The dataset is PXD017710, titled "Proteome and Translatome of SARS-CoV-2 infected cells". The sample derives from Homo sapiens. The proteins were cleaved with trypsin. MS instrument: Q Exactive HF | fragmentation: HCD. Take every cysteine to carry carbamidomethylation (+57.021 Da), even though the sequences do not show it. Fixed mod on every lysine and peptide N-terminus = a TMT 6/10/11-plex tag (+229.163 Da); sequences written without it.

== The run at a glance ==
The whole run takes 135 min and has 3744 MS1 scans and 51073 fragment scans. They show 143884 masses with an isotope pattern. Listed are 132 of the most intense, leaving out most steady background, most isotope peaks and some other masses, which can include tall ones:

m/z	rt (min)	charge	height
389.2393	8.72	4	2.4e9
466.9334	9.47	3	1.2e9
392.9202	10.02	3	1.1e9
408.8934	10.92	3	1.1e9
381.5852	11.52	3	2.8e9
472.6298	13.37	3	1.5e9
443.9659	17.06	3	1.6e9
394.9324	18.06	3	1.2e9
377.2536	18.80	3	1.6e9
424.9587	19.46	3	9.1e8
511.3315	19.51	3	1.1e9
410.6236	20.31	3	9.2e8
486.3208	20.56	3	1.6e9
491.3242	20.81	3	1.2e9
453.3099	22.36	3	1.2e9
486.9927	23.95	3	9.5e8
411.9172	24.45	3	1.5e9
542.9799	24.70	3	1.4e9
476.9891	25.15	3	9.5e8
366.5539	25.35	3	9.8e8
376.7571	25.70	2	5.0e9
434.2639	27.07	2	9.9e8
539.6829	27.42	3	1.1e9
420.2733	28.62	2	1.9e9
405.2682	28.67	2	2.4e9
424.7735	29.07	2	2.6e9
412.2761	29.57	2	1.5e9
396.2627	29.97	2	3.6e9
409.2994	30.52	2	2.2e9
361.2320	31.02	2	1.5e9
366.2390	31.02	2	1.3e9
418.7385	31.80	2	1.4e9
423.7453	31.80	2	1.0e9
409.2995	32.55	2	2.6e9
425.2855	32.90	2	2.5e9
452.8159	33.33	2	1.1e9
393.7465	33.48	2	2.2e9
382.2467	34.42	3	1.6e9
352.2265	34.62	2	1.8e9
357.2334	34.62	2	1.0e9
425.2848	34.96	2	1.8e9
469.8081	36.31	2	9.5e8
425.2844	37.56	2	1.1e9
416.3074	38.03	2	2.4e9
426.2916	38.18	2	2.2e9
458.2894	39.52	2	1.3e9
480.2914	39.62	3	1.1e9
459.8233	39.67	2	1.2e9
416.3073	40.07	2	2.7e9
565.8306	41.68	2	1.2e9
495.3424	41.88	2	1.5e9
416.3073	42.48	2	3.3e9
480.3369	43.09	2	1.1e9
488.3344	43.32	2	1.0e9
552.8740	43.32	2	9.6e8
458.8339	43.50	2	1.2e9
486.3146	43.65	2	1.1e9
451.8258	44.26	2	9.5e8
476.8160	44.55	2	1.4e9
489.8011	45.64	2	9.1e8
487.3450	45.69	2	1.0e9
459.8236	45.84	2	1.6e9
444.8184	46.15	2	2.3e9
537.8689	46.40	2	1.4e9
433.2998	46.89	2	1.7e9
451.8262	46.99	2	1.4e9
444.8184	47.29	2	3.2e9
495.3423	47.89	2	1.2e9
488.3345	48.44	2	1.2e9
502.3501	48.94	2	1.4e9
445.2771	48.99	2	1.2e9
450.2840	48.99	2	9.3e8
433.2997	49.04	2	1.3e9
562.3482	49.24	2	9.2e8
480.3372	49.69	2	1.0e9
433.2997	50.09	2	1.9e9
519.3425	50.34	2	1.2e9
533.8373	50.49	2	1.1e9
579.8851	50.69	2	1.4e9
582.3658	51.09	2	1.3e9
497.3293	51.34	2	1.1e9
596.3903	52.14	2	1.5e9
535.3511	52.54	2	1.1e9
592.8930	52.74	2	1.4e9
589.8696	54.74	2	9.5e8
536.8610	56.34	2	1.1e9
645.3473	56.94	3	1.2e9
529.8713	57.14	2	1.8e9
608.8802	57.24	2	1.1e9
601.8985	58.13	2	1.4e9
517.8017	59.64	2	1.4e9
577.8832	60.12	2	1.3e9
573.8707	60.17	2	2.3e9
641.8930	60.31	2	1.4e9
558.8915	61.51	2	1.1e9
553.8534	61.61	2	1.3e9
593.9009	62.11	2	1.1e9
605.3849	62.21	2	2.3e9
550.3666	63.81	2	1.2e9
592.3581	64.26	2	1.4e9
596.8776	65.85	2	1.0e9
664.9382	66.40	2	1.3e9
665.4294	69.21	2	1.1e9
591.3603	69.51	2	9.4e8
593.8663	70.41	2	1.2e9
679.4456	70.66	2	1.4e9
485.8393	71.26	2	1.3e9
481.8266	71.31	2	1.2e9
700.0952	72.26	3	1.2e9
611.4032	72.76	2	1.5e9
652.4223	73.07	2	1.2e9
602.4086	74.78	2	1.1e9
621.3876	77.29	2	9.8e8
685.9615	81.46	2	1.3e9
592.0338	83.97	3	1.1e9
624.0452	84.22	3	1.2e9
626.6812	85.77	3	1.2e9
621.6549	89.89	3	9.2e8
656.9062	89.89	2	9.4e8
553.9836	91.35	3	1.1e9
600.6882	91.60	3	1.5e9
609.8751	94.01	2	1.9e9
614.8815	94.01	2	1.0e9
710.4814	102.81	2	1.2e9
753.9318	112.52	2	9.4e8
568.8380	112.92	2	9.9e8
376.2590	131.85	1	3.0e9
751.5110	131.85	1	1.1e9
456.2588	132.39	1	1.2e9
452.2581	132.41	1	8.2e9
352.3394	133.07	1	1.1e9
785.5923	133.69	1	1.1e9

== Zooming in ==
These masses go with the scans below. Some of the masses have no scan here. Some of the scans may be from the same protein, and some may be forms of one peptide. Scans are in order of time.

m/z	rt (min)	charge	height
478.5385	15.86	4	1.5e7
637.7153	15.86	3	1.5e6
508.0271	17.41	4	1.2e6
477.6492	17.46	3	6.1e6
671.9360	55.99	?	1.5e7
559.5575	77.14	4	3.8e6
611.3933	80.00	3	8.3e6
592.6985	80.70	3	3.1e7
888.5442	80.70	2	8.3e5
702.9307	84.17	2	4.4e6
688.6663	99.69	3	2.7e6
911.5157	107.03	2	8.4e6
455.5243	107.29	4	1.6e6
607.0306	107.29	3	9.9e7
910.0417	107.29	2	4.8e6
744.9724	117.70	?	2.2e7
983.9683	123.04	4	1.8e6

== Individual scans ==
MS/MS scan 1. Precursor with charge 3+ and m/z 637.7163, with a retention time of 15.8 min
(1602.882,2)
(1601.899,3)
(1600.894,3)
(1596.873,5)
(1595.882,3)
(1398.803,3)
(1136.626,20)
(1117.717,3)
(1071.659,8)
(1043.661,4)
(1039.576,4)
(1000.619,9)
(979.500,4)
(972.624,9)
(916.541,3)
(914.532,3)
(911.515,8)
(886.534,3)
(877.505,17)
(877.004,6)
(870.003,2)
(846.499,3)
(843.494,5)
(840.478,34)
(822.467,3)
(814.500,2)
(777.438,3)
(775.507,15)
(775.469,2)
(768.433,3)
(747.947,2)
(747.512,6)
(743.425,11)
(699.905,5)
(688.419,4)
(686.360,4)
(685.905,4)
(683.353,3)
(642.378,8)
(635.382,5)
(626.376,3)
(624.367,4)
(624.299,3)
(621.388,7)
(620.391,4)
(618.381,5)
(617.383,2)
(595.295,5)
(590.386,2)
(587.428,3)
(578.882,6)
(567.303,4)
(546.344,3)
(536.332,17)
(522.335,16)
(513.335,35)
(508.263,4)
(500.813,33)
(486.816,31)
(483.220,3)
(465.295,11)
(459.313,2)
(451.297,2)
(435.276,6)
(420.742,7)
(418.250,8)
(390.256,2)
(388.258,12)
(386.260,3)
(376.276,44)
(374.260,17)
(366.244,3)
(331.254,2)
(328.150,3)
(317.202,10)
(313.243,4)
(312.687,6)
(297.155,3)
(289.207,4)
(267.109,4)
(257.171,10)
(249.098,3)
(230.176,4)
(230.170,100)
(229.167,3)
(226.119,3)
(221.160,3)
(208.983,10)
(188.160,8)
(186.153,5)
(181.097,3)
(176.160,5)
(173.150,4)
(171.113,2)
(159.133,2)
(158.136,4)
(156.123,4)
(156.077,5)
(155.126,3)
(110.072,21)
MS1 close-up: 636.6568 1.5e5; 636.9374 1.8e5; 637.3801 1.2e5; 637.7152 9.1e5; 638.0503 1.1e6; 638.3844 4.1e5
Peak annotations: 230.170 = cleaved tag, 376.276 = y1, 513.335 = y2, 840.478 = y5, 500.813 = b6^2, 110.072 = immonium H, 1136.626 = y9, 536.332 = b7^2, 775.507 = b3, 388.258 = b3^2, 743.425 = y4, 465.295 = b5^2, 317.202 = b1, 257.171 = y2^2, 972.624 = a6, 1000.619 = b6, 1071.659 = b7, 911.515 = y6, 418.250 = b2, 642.378 = y3, 420.742 = y5^2, 747.512 = a3, 312.687 = y3-H2O^2, 699.905 = b10^2, 635.382 = b9^2, 1043.661 = a7, 289.207 = a1, 624.367 = y3-H2O, 1039.576 = y8, 267.109 = internal EH, 226.119 = internal PGA, 626.376 = b9-H2O^2, 297.155 = internal PGAA, 328.150 = internal PTE, 1398.803 = b10, 822.467 = y5-H2O, 249.098 = internal EH-H2O, 768.433 = b11^2, 459.313 = internal TK, 390.256 = a2
Proposed peptide: STKPGAAPTEHK - almost certain

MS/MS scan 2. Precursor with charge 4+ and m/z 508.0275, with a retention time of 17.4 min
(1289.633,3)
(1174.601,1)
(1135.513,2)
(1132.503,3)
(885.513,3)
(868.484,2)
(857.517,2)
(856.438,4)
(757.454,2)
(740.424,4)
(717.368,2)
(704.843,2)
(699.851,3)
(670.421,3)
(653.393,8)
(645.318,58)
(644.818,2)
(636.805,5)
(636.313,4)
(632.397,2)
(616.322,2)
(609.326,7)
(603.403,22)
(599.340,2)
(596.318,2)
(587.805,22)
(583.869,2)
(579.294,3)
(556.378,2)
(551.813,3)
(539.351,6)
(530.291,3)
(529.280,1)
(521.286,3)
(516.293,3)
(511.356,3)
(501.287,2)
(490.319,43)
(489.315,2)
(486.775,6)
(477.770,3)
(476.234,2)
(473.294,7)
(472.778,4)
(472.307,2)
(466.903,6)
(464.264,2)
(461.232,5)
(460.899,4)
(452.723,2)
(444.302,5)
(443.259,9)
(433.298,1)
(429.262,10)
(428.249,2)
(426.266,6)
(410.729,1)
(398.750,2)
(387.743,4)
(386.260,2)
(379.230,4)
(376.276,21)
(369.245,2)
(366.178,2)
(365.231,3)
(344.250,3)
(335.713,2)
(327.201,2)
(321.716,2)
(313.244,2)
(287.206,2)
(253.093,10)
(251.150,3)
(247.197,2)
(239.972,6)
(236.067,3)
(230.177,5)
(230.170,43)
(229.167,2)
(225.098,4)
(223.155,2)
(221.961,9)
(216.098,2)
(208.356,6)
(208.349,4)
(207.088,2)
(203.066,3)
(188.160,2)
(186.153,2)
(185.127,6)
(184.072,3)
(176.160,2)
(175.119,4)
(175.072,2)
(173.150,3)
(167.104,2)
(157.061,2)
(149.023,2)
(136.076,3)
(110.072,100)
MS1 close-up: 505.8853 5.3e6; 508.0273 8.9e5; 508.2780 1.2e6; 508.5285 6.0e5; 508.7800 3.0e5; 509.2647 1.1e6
Peak annotations: 110.072 = immonium H, 645.318 = b10^2, 490.319 = y2, 230.170 = cleaved tag, 603.403 = y3, 587.805 = b9^2, 376.276 = y1, 253.093 = internal DH, 443.259 = b6^2, 653.393 = b4-NH3, 473.294 = y2-NH3, 426.266 = b2-NH3, 539.351 = b3-NH3, 486.775 = b7^2, 636.805 = b10-NH3^2, 740.424 = b5-NH3, 636.313 = b10-H2O^2, 225.098 = internal DH-CO, 379.230 = b5^2, 530.291 = b8^2, 521.286 = b8-H2O^2, 579.294 = b9-NH3^2, 1289.633 = b10, 670.421 = b4, 477.770 = b7-H2O^2, 251.150 = internal HL, 203.066 = internal SD, 885.513 = b6, 223.155 = internal HL-CO, 216.098 = internal SQ, 335.713 = b4^2, 175.072 = internal SS, 868.484 = b6-NH3, 327.201 = b4-NH3^2, 757.454 = b5, 556.378 = b3, 476.234 = b11^3, 704.843 = b11-H2O^2, 157.061 = internal SS-H2O, 366.178 = internal DHL, 428.249 = y5^2, 857.517 = a6, 472.307 = y2-H2O, 1174.601 = b9, 529.280 = y7^2
Proposed peptide: RGLNSQSSDDHLNK - almost certain

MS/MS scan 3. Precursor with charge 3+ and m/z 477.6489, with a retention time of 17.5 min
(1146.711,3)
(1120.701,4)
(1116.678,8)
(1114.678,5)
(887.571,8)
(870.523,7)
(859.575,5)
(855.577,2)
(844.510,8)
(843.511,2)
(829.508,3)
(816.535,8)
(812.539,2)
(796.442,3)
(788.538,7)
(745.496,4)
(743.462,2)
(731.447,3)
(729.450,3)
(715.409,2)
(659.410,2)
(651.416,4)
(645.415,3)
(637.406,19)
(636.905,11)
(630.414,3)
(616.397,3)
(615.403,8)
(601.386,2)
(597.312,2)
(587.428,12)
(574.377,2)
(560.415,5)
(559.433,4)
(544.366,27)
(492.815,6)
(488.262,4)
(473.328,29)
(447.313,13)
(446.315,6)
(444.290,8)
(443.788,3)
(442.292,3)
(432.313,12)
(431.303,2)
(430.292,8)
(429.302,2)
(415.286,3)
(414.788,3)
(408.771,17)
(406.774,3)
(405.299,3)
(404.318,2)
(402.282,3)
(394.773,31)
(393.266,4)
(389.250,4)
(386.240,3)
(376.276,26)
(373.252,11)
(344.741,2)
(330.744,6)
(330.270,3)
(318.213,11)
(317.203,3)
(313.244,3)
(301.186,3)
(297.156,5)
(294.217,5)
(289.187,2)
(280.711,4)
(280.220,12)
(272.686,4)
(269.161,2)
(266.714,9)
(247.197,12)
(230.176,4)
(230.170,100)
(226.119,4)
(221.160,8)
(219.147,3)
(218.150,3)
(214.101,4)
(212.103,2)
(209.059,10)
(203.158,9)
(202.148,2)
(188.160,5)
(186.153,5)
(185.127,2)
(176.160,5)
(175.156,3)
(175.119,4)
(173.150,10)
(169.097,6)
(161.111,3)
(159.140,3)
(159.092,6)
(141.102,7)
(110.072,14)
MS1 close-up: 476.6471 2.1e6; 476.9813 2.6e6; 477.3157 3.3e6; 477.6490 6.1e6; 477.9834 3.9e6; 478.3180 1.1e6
Peak annotations: 230.170 = cleaved tag, 544.366 = y3, 376.276 = y1, 408.771 = b4^2, 447.313 = y2, 587.428 = b1, 373.252 = b3^2, 615.403 = y4, 816.535 = b4, 844.510 = y7, 444.290 = b5^2, 887.571 = b5, 788.538 = a4, 492.815 = b6^2, 297.156 = internal GAAP, 294.217 = b1^2, 859.575 = a5, 559.433 = a1, 272.686 = y3^2, 745.496 = b3, 429.302 = y2-H2O, 743.462 = y6, 344.741 = b2^2
Proposed peptide: KTGAAPAK - almost certain

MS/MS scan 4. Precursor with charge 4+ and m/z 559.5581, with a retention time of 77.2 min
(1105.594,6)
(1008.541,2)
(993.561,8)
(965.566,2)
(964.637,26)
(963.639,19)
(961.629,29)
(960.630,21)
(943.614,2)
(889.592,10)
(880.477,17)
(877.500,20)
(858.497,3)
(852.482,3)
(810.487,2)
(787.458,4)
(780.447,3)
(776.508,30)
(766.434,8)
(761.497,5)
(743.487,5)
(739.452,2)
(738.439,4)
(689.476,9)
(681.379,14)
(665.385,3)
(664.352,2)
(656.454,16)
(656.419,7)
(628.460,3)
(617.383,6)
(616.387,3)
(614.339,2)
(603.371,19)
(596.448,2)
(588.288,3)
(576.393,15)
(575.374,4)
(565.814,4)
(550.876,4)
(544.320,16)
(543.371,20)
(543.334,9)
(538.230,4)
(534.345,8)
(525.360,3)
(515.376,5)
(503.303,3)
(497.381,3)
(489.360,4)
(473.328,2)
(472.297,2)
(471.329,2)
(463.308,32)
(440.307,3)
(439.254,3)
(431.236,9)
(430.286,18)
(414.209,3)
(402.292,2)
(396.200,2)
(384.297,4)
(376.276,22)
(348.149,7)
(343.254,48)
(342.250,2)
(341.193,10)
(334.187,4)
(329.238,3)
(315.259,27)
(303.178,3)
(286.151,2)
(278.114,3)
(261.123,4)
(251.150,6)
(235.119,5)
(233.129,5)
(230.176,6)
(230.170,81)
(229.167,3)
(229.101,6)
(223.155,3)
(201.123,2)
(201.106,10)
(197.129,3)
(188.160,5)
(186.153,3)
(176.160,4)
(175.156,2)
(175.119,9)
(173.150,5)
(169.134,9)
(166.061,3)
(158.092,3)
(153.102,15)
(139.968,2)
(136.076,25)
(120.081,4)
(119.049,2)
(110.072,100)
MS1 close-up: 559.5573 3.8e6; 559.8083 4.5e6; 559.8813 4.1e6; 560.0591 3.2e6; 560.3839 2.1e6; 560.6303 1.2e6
Peak annotations: 110.072 = immonium H, 230.170 = cleaved tag, 343.254 = b1, 315.259 = a1, 136.076 = immonium Y, 877.500 = y7, 603.371 = b3, 880.477 = b5, 544.320 = y4, 681.379 = y5, 341.193 = y5^2, 175.119 = y1, 431.236 = y3, 993.561 = b6, 766.434 = b4, 1105.594 = y9, 334.187 = internal PVH, 565.814 = b7^2, 538.230 = internal PYYN, 575.374 = a3, 738.439 = a4, 780.447 = y6, 439.254 = y7^2, 158.092 = y1-NH3, 852.482 = a5, 440.307 = b2, 303.178 = y2, 414.209 = y3-NH3, 286.151 = y2-NH3, 1008.541 = y8, 965.566 = a6, 664.352 = y5-NH3, 614.339 = b8^2
Proposed peptide: IPYYNIHPMPVHLQQR - almost certain

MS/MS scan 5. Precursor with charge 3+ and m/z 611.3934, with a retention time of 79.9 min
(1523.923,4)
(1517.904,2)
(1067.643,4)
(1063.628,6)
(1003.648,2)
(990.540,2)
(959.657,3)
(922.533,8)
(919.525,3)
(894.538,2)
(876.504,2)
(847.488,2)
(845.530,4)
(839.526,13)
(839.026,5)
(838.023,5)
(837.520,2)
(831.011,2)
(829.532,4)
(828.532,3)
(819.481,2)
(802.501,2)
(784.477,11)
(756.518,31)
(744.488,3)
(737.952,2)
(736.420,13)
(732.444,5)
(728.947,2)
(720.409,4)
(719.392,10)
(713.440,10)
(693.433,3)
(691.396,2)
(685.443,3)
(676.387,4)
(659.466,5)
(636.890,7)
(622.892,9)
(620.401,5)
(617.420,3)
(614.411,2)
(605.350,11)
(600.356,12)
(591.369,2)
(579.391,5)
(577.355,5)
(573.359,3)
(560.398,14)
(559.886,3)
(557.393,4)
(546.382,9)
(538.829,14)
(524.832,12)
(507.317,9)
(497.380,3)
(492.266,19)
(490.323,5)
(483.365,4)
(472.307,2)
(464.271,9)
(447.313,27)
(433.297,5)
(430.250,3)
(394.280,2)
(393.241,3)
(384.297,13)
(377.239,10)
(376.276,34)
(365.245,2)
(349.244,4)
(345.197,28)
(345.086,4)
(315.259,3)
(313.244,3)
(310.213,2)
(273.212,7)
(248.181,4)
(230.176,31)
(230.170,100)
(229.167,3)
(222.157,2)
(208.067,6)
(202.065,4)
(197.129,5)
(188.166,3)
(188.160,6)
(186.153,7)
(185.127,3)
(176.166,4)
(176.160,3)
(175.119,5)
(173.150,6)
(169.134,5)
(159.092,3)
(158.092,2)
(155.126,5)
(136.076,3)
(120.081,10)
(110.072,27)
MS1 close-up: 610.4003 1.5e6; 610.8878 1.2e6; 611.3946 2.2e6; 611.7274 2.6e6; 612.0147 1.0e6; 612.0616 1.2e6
Peak annotations: 230.170 = cleaved tag, 376.276 = y1, 756.518 = y5, 345.197 = b1, 447.313 = y2, 492.266 = b2, 560.398 = y3, 538.829 = b5^2, 605.350 = b3, 719.392 = b4, 120.081 = immonium F, 464.271 = a2, 636.890 = b7^2, 577.355 = a3, 659.466 = y4, 557.393 = y6^2, 693.433 = b8^2, 744.488 = y9^2, 310.213 = internal PVL, 614.411 = y7^2, 691.396 = a4, 728.947 = b9^2
Proposed peptide: DFINKPVLAK - almost certain

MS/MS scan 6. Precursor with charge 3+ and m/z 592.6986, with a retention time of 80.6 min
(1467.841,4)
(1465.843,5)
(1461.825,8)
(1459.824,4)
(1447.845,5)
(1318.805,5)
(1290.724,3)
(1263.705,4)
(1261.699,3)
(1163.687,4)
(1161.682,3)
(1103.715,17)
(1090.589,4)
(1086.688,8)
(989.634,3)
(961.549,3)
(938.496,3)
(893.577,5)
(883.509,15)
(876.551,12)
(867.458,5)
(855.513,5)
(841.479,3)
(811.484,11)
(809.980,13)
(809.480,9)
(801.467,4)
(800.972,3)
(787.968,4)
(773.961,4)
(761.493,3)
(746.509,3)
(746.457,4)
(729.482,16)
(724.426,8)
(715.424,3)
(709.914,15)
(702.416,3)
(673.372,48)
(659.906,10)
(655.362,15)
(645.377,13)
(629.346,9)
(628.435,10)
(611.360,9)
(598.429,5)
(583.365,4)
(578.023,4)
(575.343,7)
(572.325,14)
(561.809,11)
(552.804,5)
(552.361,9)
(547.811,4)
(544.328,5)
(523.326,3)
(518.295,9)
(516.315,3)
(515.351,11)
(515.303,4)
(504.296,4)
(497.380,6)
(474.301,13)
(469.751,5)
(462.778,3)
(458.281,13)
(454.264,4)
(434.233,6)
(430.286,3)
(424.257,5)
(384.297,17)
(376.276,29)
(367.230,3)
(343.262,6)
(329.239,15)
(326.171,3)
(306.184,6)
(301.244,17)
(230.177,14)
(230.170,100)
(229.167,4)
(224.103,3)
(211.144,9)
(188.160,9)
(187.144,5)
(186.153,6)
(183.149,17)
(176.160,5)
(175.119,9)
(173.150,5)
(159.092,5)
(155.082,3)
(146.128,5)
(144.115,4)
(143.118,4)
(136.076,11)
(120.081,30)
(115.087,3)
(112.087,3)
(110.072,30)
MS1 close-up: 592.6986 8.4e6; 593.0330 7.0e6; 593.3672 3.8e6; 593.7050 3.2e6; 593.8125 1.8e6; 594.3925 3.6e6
Peak annotations: 230.170 = cleaved tag, 673.372 = b5, 120.081 = immonium F, 376.276 = y1, 1103.715 = y7, 301.244 = a1, 729.482 = y4-NH3, 883.509 = b7, 329.239 = b1, 655.362 = b5-H2O, 572.325 = b4, 458.281 = b2, 645.377 = a5, 876.551 = y5-NH3, 515.351 = y2-NH3, 659.906 = y10^2, 628.435 = y3-NH3, 552.361 = y7^2, 724.426 = y11^2, 1086.688 = y7-NH3, 855.513 = a7, 1447.845 = y11, 544.328 = a4, 1318.805 = y10, 893.577 = y5, 515.303 = b3, 430.286 = a2, 989.634 = y6-NH3, 715.424 = y11-H2O^2, 746.509 = y4, 112.087 = immonium R-NH3
Proposed peptide: VEGGTPLFTLRK - almost certain

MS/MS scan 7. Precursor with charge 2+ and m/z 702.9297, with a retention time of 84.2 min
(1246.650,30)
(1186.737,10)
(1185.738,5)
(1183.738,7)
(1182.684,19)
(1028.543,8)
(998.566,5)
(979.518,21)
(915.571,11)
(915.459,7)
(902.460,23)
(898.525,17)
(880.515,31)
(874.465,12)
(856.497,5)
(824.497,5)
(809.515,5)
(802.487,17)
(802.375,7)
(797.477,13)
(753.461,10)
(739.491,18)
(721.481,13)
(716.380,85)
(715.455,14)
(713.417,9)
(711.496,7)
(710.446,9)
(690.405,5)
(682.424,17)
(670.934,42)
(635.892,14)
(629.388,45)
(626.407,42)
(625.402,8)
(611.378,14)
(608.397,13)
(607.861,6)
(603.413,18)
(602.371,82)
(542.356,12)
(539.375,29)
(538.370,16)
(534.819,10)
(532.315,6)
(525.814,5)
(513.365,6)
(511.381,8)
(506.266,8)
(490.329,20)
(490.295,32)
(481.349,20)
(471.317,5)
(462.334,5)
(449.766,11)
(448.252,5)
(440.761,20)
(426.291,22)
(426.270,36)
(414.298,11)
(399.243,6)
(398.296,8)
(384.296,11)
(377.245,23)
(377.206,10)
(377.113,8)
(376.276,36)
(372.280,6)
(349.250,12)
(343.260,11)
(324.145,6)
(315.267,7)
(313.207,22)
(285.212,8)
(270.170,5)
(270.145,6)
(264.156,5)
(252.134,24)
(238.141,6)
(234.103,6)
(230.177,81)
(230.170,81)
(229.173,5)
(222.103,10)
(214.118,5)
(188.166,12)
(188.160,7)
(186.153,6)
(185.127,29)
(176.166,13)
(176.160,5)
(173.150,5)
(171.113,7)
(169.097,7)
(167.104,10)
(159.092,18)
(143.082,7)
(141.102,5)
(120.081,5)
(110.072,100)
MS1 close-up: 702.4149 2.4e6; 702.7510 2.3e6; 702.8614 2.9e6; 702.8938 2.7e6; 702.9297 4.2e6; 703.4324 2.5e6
Peak annotations: 602.371 = y3, 230.170 = cleaved tag, 670.934 = prec-CH4SO^2, 626.407 = b4-CH4SO, 376.276 = y1, 539.375 = b3-CH4SO, 426.291 = b2-CH4SO, 739.491 = b5-CH4SO, 802.487 = y5, 715.455 = y4, 915.571 = y6, 377.206 = b1, 690.405 = b4
Proposed peptide: M(+15.99)LLSLPEK - highly likely

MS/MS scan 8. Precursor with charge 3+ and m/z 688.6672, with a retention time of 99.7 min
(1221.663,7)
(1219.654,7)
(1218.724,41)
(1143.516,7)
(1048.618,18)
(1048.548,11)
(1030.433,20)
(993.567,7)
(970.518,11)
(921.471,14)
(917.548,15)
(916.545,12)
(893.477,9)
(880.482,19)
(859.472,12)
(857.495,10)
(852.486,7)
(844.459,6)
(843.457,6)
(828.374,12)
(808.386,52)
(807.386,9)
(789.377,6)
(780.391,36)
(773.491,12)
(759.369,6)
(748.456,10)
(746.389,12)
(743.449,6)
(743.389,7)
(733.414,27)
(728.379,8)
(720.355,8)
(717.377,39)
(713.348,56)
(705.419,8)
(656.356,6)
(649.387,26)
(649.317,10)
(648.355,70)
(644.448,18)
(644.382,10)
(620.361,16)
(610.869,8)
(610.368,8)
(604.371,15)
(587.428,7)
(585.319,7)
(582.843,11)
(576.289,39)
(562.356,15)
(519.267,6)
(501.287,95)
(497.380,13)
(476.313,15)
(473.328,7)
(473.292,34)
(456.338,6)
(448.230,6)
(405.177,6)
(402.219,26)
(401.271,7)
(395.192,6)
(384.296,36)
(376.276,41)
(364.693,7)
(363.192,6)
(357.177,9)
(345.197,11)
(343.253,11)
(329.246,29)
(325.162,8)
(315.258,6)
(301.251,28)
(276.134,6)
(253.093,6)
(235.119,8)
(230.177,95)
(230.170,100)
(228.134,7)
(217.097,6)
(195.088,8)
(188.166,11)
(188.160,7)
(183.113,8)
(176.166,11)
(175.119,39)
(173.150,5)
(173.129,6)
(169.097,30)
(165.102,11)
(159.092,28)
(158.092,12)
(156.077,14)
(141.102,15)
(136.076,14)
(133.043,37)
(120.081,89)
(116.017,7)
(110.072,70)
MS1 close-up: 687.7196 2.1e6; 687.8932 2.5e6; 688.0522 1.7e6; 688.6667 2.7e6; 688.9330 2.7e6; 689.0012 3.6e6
Peak annotations: 230.170 = cleaved tag, 501.287 = b3, 120.081 = immonium F, 110.072 = immonium H, 648.355 = b4, 713.348 = y6, 808.386 = b5, 175.119 = y1, 576.289 = y5, 133.043 = immonium C(cam), 780.391 = a5, 473.292 = a3, 159.092 = immonium W, 402.219 = b2, 1030.433 = y9, 620.361 = a4, 921.471 = b6, 828.374 = y7, 158.092 = y1-NH3, 345.197 = b1, 893.477 = a6, 357.177 = y6^2, 1143.516 = y10, 519.267 = y4, 448.230 = y3
Proposed peptide: DGVFCLLSDDHGASWR - almost certain

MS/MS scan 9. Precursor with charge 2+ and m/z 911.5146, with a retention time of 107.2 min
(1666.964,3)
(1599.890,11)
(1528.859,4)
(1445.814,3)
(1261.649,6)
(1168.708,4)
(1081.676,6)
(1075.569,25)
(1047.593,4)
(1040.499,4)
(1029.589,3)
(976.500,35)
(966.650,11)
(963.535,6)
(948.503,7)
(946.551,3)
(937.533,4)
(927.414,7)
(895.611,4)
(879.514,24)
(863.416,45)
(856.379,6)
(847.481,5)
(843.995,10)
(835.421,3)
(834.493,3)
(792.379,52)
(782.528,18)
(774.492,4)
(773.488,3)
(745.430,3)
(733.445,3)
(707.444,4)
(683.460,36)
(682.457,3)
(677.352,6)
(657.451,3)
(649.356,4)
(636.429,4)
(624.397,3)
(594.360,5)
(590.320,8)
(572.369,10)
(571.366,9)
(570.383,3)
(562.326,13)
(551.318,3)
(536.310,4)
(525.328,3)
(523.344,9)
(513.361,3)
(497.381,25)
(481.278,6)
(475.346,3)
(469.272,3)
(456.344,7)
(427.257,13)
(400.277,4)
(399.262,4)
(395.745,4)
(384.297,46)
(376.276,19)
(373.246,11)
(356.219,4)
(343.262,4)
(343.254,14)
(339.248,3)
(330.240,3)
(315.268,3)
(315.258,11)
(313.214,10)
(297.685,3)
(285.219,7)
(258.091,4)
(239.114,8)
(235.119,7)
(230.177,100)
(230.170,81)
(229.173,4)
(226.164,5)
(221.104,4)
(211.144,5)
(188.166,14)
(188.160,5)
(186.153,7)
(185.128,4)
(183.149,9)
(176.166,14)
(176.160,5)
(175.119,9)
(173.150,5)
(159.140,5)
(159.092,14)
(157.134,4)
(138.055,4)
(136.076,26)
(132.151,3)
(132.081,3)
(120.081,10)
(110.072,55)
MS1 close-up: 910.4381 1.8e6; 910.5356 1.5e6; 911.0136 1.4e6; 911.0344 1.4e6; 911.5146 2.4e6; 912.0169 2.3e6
Peak annotations: none
Proposed peptide: no reliable match

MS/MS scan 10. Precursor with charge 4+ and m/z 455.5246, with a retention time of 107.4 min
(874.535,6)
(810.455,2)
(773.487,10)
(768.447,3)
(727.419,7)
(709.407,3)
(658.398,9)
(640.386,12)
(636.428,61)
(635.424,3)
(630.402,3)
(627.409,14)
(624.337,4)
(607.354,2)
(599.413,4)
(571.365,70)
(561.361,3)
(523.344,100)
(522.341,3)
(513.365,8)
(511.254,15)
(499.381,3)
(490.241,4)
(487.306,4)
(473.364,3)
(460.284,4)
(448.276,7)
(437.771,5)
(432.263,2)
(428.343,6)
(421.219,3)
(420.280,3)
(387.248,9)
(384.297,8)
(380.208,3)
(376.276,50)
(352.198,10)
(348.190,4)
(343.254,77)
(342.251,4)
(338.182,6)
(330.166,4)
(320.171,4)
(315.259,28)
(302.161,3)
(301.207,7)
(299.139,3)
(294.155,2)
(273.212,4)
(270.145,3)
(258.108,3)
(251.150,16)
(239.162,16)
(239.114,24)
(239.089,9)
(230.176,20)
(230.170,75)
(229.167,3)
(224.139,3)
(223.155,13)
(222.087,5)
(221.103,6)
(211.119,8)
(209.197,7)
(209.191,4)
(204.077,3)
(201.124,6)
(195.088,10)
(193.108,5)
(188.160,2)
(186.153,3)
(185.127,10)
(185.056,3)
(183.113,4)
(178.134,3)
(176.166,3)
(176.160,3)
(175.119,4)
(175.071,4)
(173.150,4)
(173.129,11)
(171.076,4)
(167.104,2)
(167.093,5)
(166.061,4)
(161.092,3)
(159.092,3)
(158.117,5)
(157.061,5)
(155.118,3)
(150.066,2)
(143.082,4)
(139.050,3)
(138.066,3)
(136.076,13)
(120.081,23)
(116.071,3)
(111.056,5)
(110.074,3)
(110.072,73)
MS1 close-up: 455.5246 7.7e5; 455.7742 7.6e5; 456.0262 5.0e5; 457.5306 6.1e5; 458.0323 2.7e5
Peak annotations: 523.344 = y2, 343.254 = b1, 230.170 = cleaved tag, 110.072 = immonium H, 571.365 = b3, 636.428 = y3, 376.276 = y1, 315.259 = a1, 239.114 = internal TH, 120.081 = immonium F, 251.150 = internal HL, 223.155 = internal HL-CO, 640.386 = b4-H2O, 173.129 = internal TV-CO, 773.487 = y4, 352.198 = internal THL, 387.248 = y4^2, 658.398 = b4, 211.119 = internal TH-CO, 727.419 = b5-H2O, 338.182 = internal VTH, 221.103 = internal TH-H2O, 428.343 = a2, 874.535 = y5, 201.124 = internal TV, 157.061 = internal SS-H2O, 437.771 = y5^2, 487.306 = y6^2, 175.071 = internal SS, 320.171 = internal VTH-H2O, 183.113 = internal TV-H2O, 630.402 = a4
Proposed peptide: LLDSSTVTHLFK - almost certain

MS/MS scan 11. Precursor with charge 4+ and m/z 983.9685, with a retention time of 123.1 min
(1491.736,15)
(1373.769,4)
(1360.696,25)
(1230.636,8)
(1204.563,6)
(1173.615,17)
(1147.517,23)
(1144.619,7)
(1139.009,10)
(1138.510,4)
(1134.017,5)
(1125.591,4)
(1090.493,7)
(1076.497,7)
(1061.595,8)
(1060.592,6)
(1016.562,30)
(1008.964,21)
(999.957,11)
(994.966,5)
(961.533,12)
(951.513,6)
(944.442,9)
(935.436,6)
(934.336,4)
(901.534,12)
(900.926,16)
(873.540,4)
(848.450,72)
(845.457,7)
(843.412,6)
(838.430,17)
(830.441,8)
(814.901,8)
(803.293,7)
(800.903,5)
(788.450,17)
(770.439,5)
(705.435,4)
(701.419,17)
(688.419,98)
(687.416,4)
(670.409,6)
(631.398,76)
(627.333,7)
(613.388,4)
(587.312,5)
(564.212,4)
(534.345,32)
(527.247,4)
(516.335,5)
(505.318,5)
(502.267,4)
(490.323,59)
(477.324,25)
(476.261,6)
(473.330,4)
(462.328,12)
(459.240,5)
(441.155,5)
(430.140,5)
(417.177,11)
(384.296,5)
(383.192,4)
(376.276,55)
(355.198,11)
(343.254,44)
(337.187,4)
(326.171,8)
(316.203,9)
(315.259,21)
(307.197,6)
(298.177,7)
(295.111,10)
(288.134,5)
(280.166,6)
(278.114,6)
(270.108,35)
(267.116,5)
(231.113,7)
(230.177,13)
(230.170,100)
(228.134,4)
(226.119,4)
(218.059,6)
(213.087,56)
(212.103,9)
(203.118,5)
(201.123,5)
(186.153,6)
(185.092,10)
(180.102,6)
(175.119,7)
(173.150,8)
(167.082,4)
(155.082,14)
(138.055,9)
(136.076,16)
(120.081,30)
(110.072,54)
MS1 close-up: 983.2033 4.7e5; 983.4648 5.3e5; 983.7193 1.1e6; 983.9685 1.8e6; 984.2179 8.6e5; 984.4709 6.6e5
Peak annotations: none
Proposed peptide: no reliable match

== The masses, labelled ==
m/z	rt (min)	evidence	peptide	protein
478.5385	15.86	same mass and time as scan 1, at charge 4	STKPGAAPTEHK	CCAR2
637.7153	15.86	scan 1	STKPGAAPTEHK	CCAR2
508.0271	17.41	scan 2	RGLNSQSSDDHLNK	POM121 (or a close relative)
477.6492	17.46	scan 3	KTGAAPAK	DLST
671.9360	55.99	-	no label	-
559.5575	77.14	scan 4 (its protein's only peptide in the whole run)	IPYYNIHPMPVHLQQR	H6PD (rests on one peptide)
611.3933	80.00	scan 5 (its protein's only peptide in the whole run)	DFINKPVLAK	PLD1 (rests on one peptide)
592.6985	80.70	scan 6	VEGGTPLFTLRK	DLST
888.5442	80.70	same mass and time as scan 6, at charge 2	VEGGTPLFTLRK	DLST
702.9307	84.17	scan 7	M(+15.99)LLSLPEK	CCAR2
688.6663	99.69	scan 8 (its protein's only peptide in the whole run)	DGVFCLLSDDHGASWR	NEU1 (rests on one peptide)
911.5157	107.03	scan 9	no label	-
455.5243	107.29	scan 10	LLDSSTVTHLFK	PSMA6
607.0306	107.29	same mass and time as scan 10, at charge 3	LLDSSTVTHLFK	PSMA6
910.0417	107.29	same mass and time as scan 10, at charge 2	LLDSSTVTHLFK	PSMA6
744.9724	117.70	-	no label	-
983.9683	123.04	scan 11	no label	-

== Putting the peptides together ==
- Scans 1 and 7: 2 peptides of Cell cycle and apoptosis regulator protein 2 (CCAR2, Q8N163). These scans cover residues 559-566 and 789-800 of its 923 residues.
- Scans 3 and 6: 2 peptides of Dihydrolipoyllysine-residue succinyltransferase component of 2-oxoglutarate dehydrogenase complex, mitochondrial (DLST, P36957). These scans cover residues 134-152 of its 453 residues.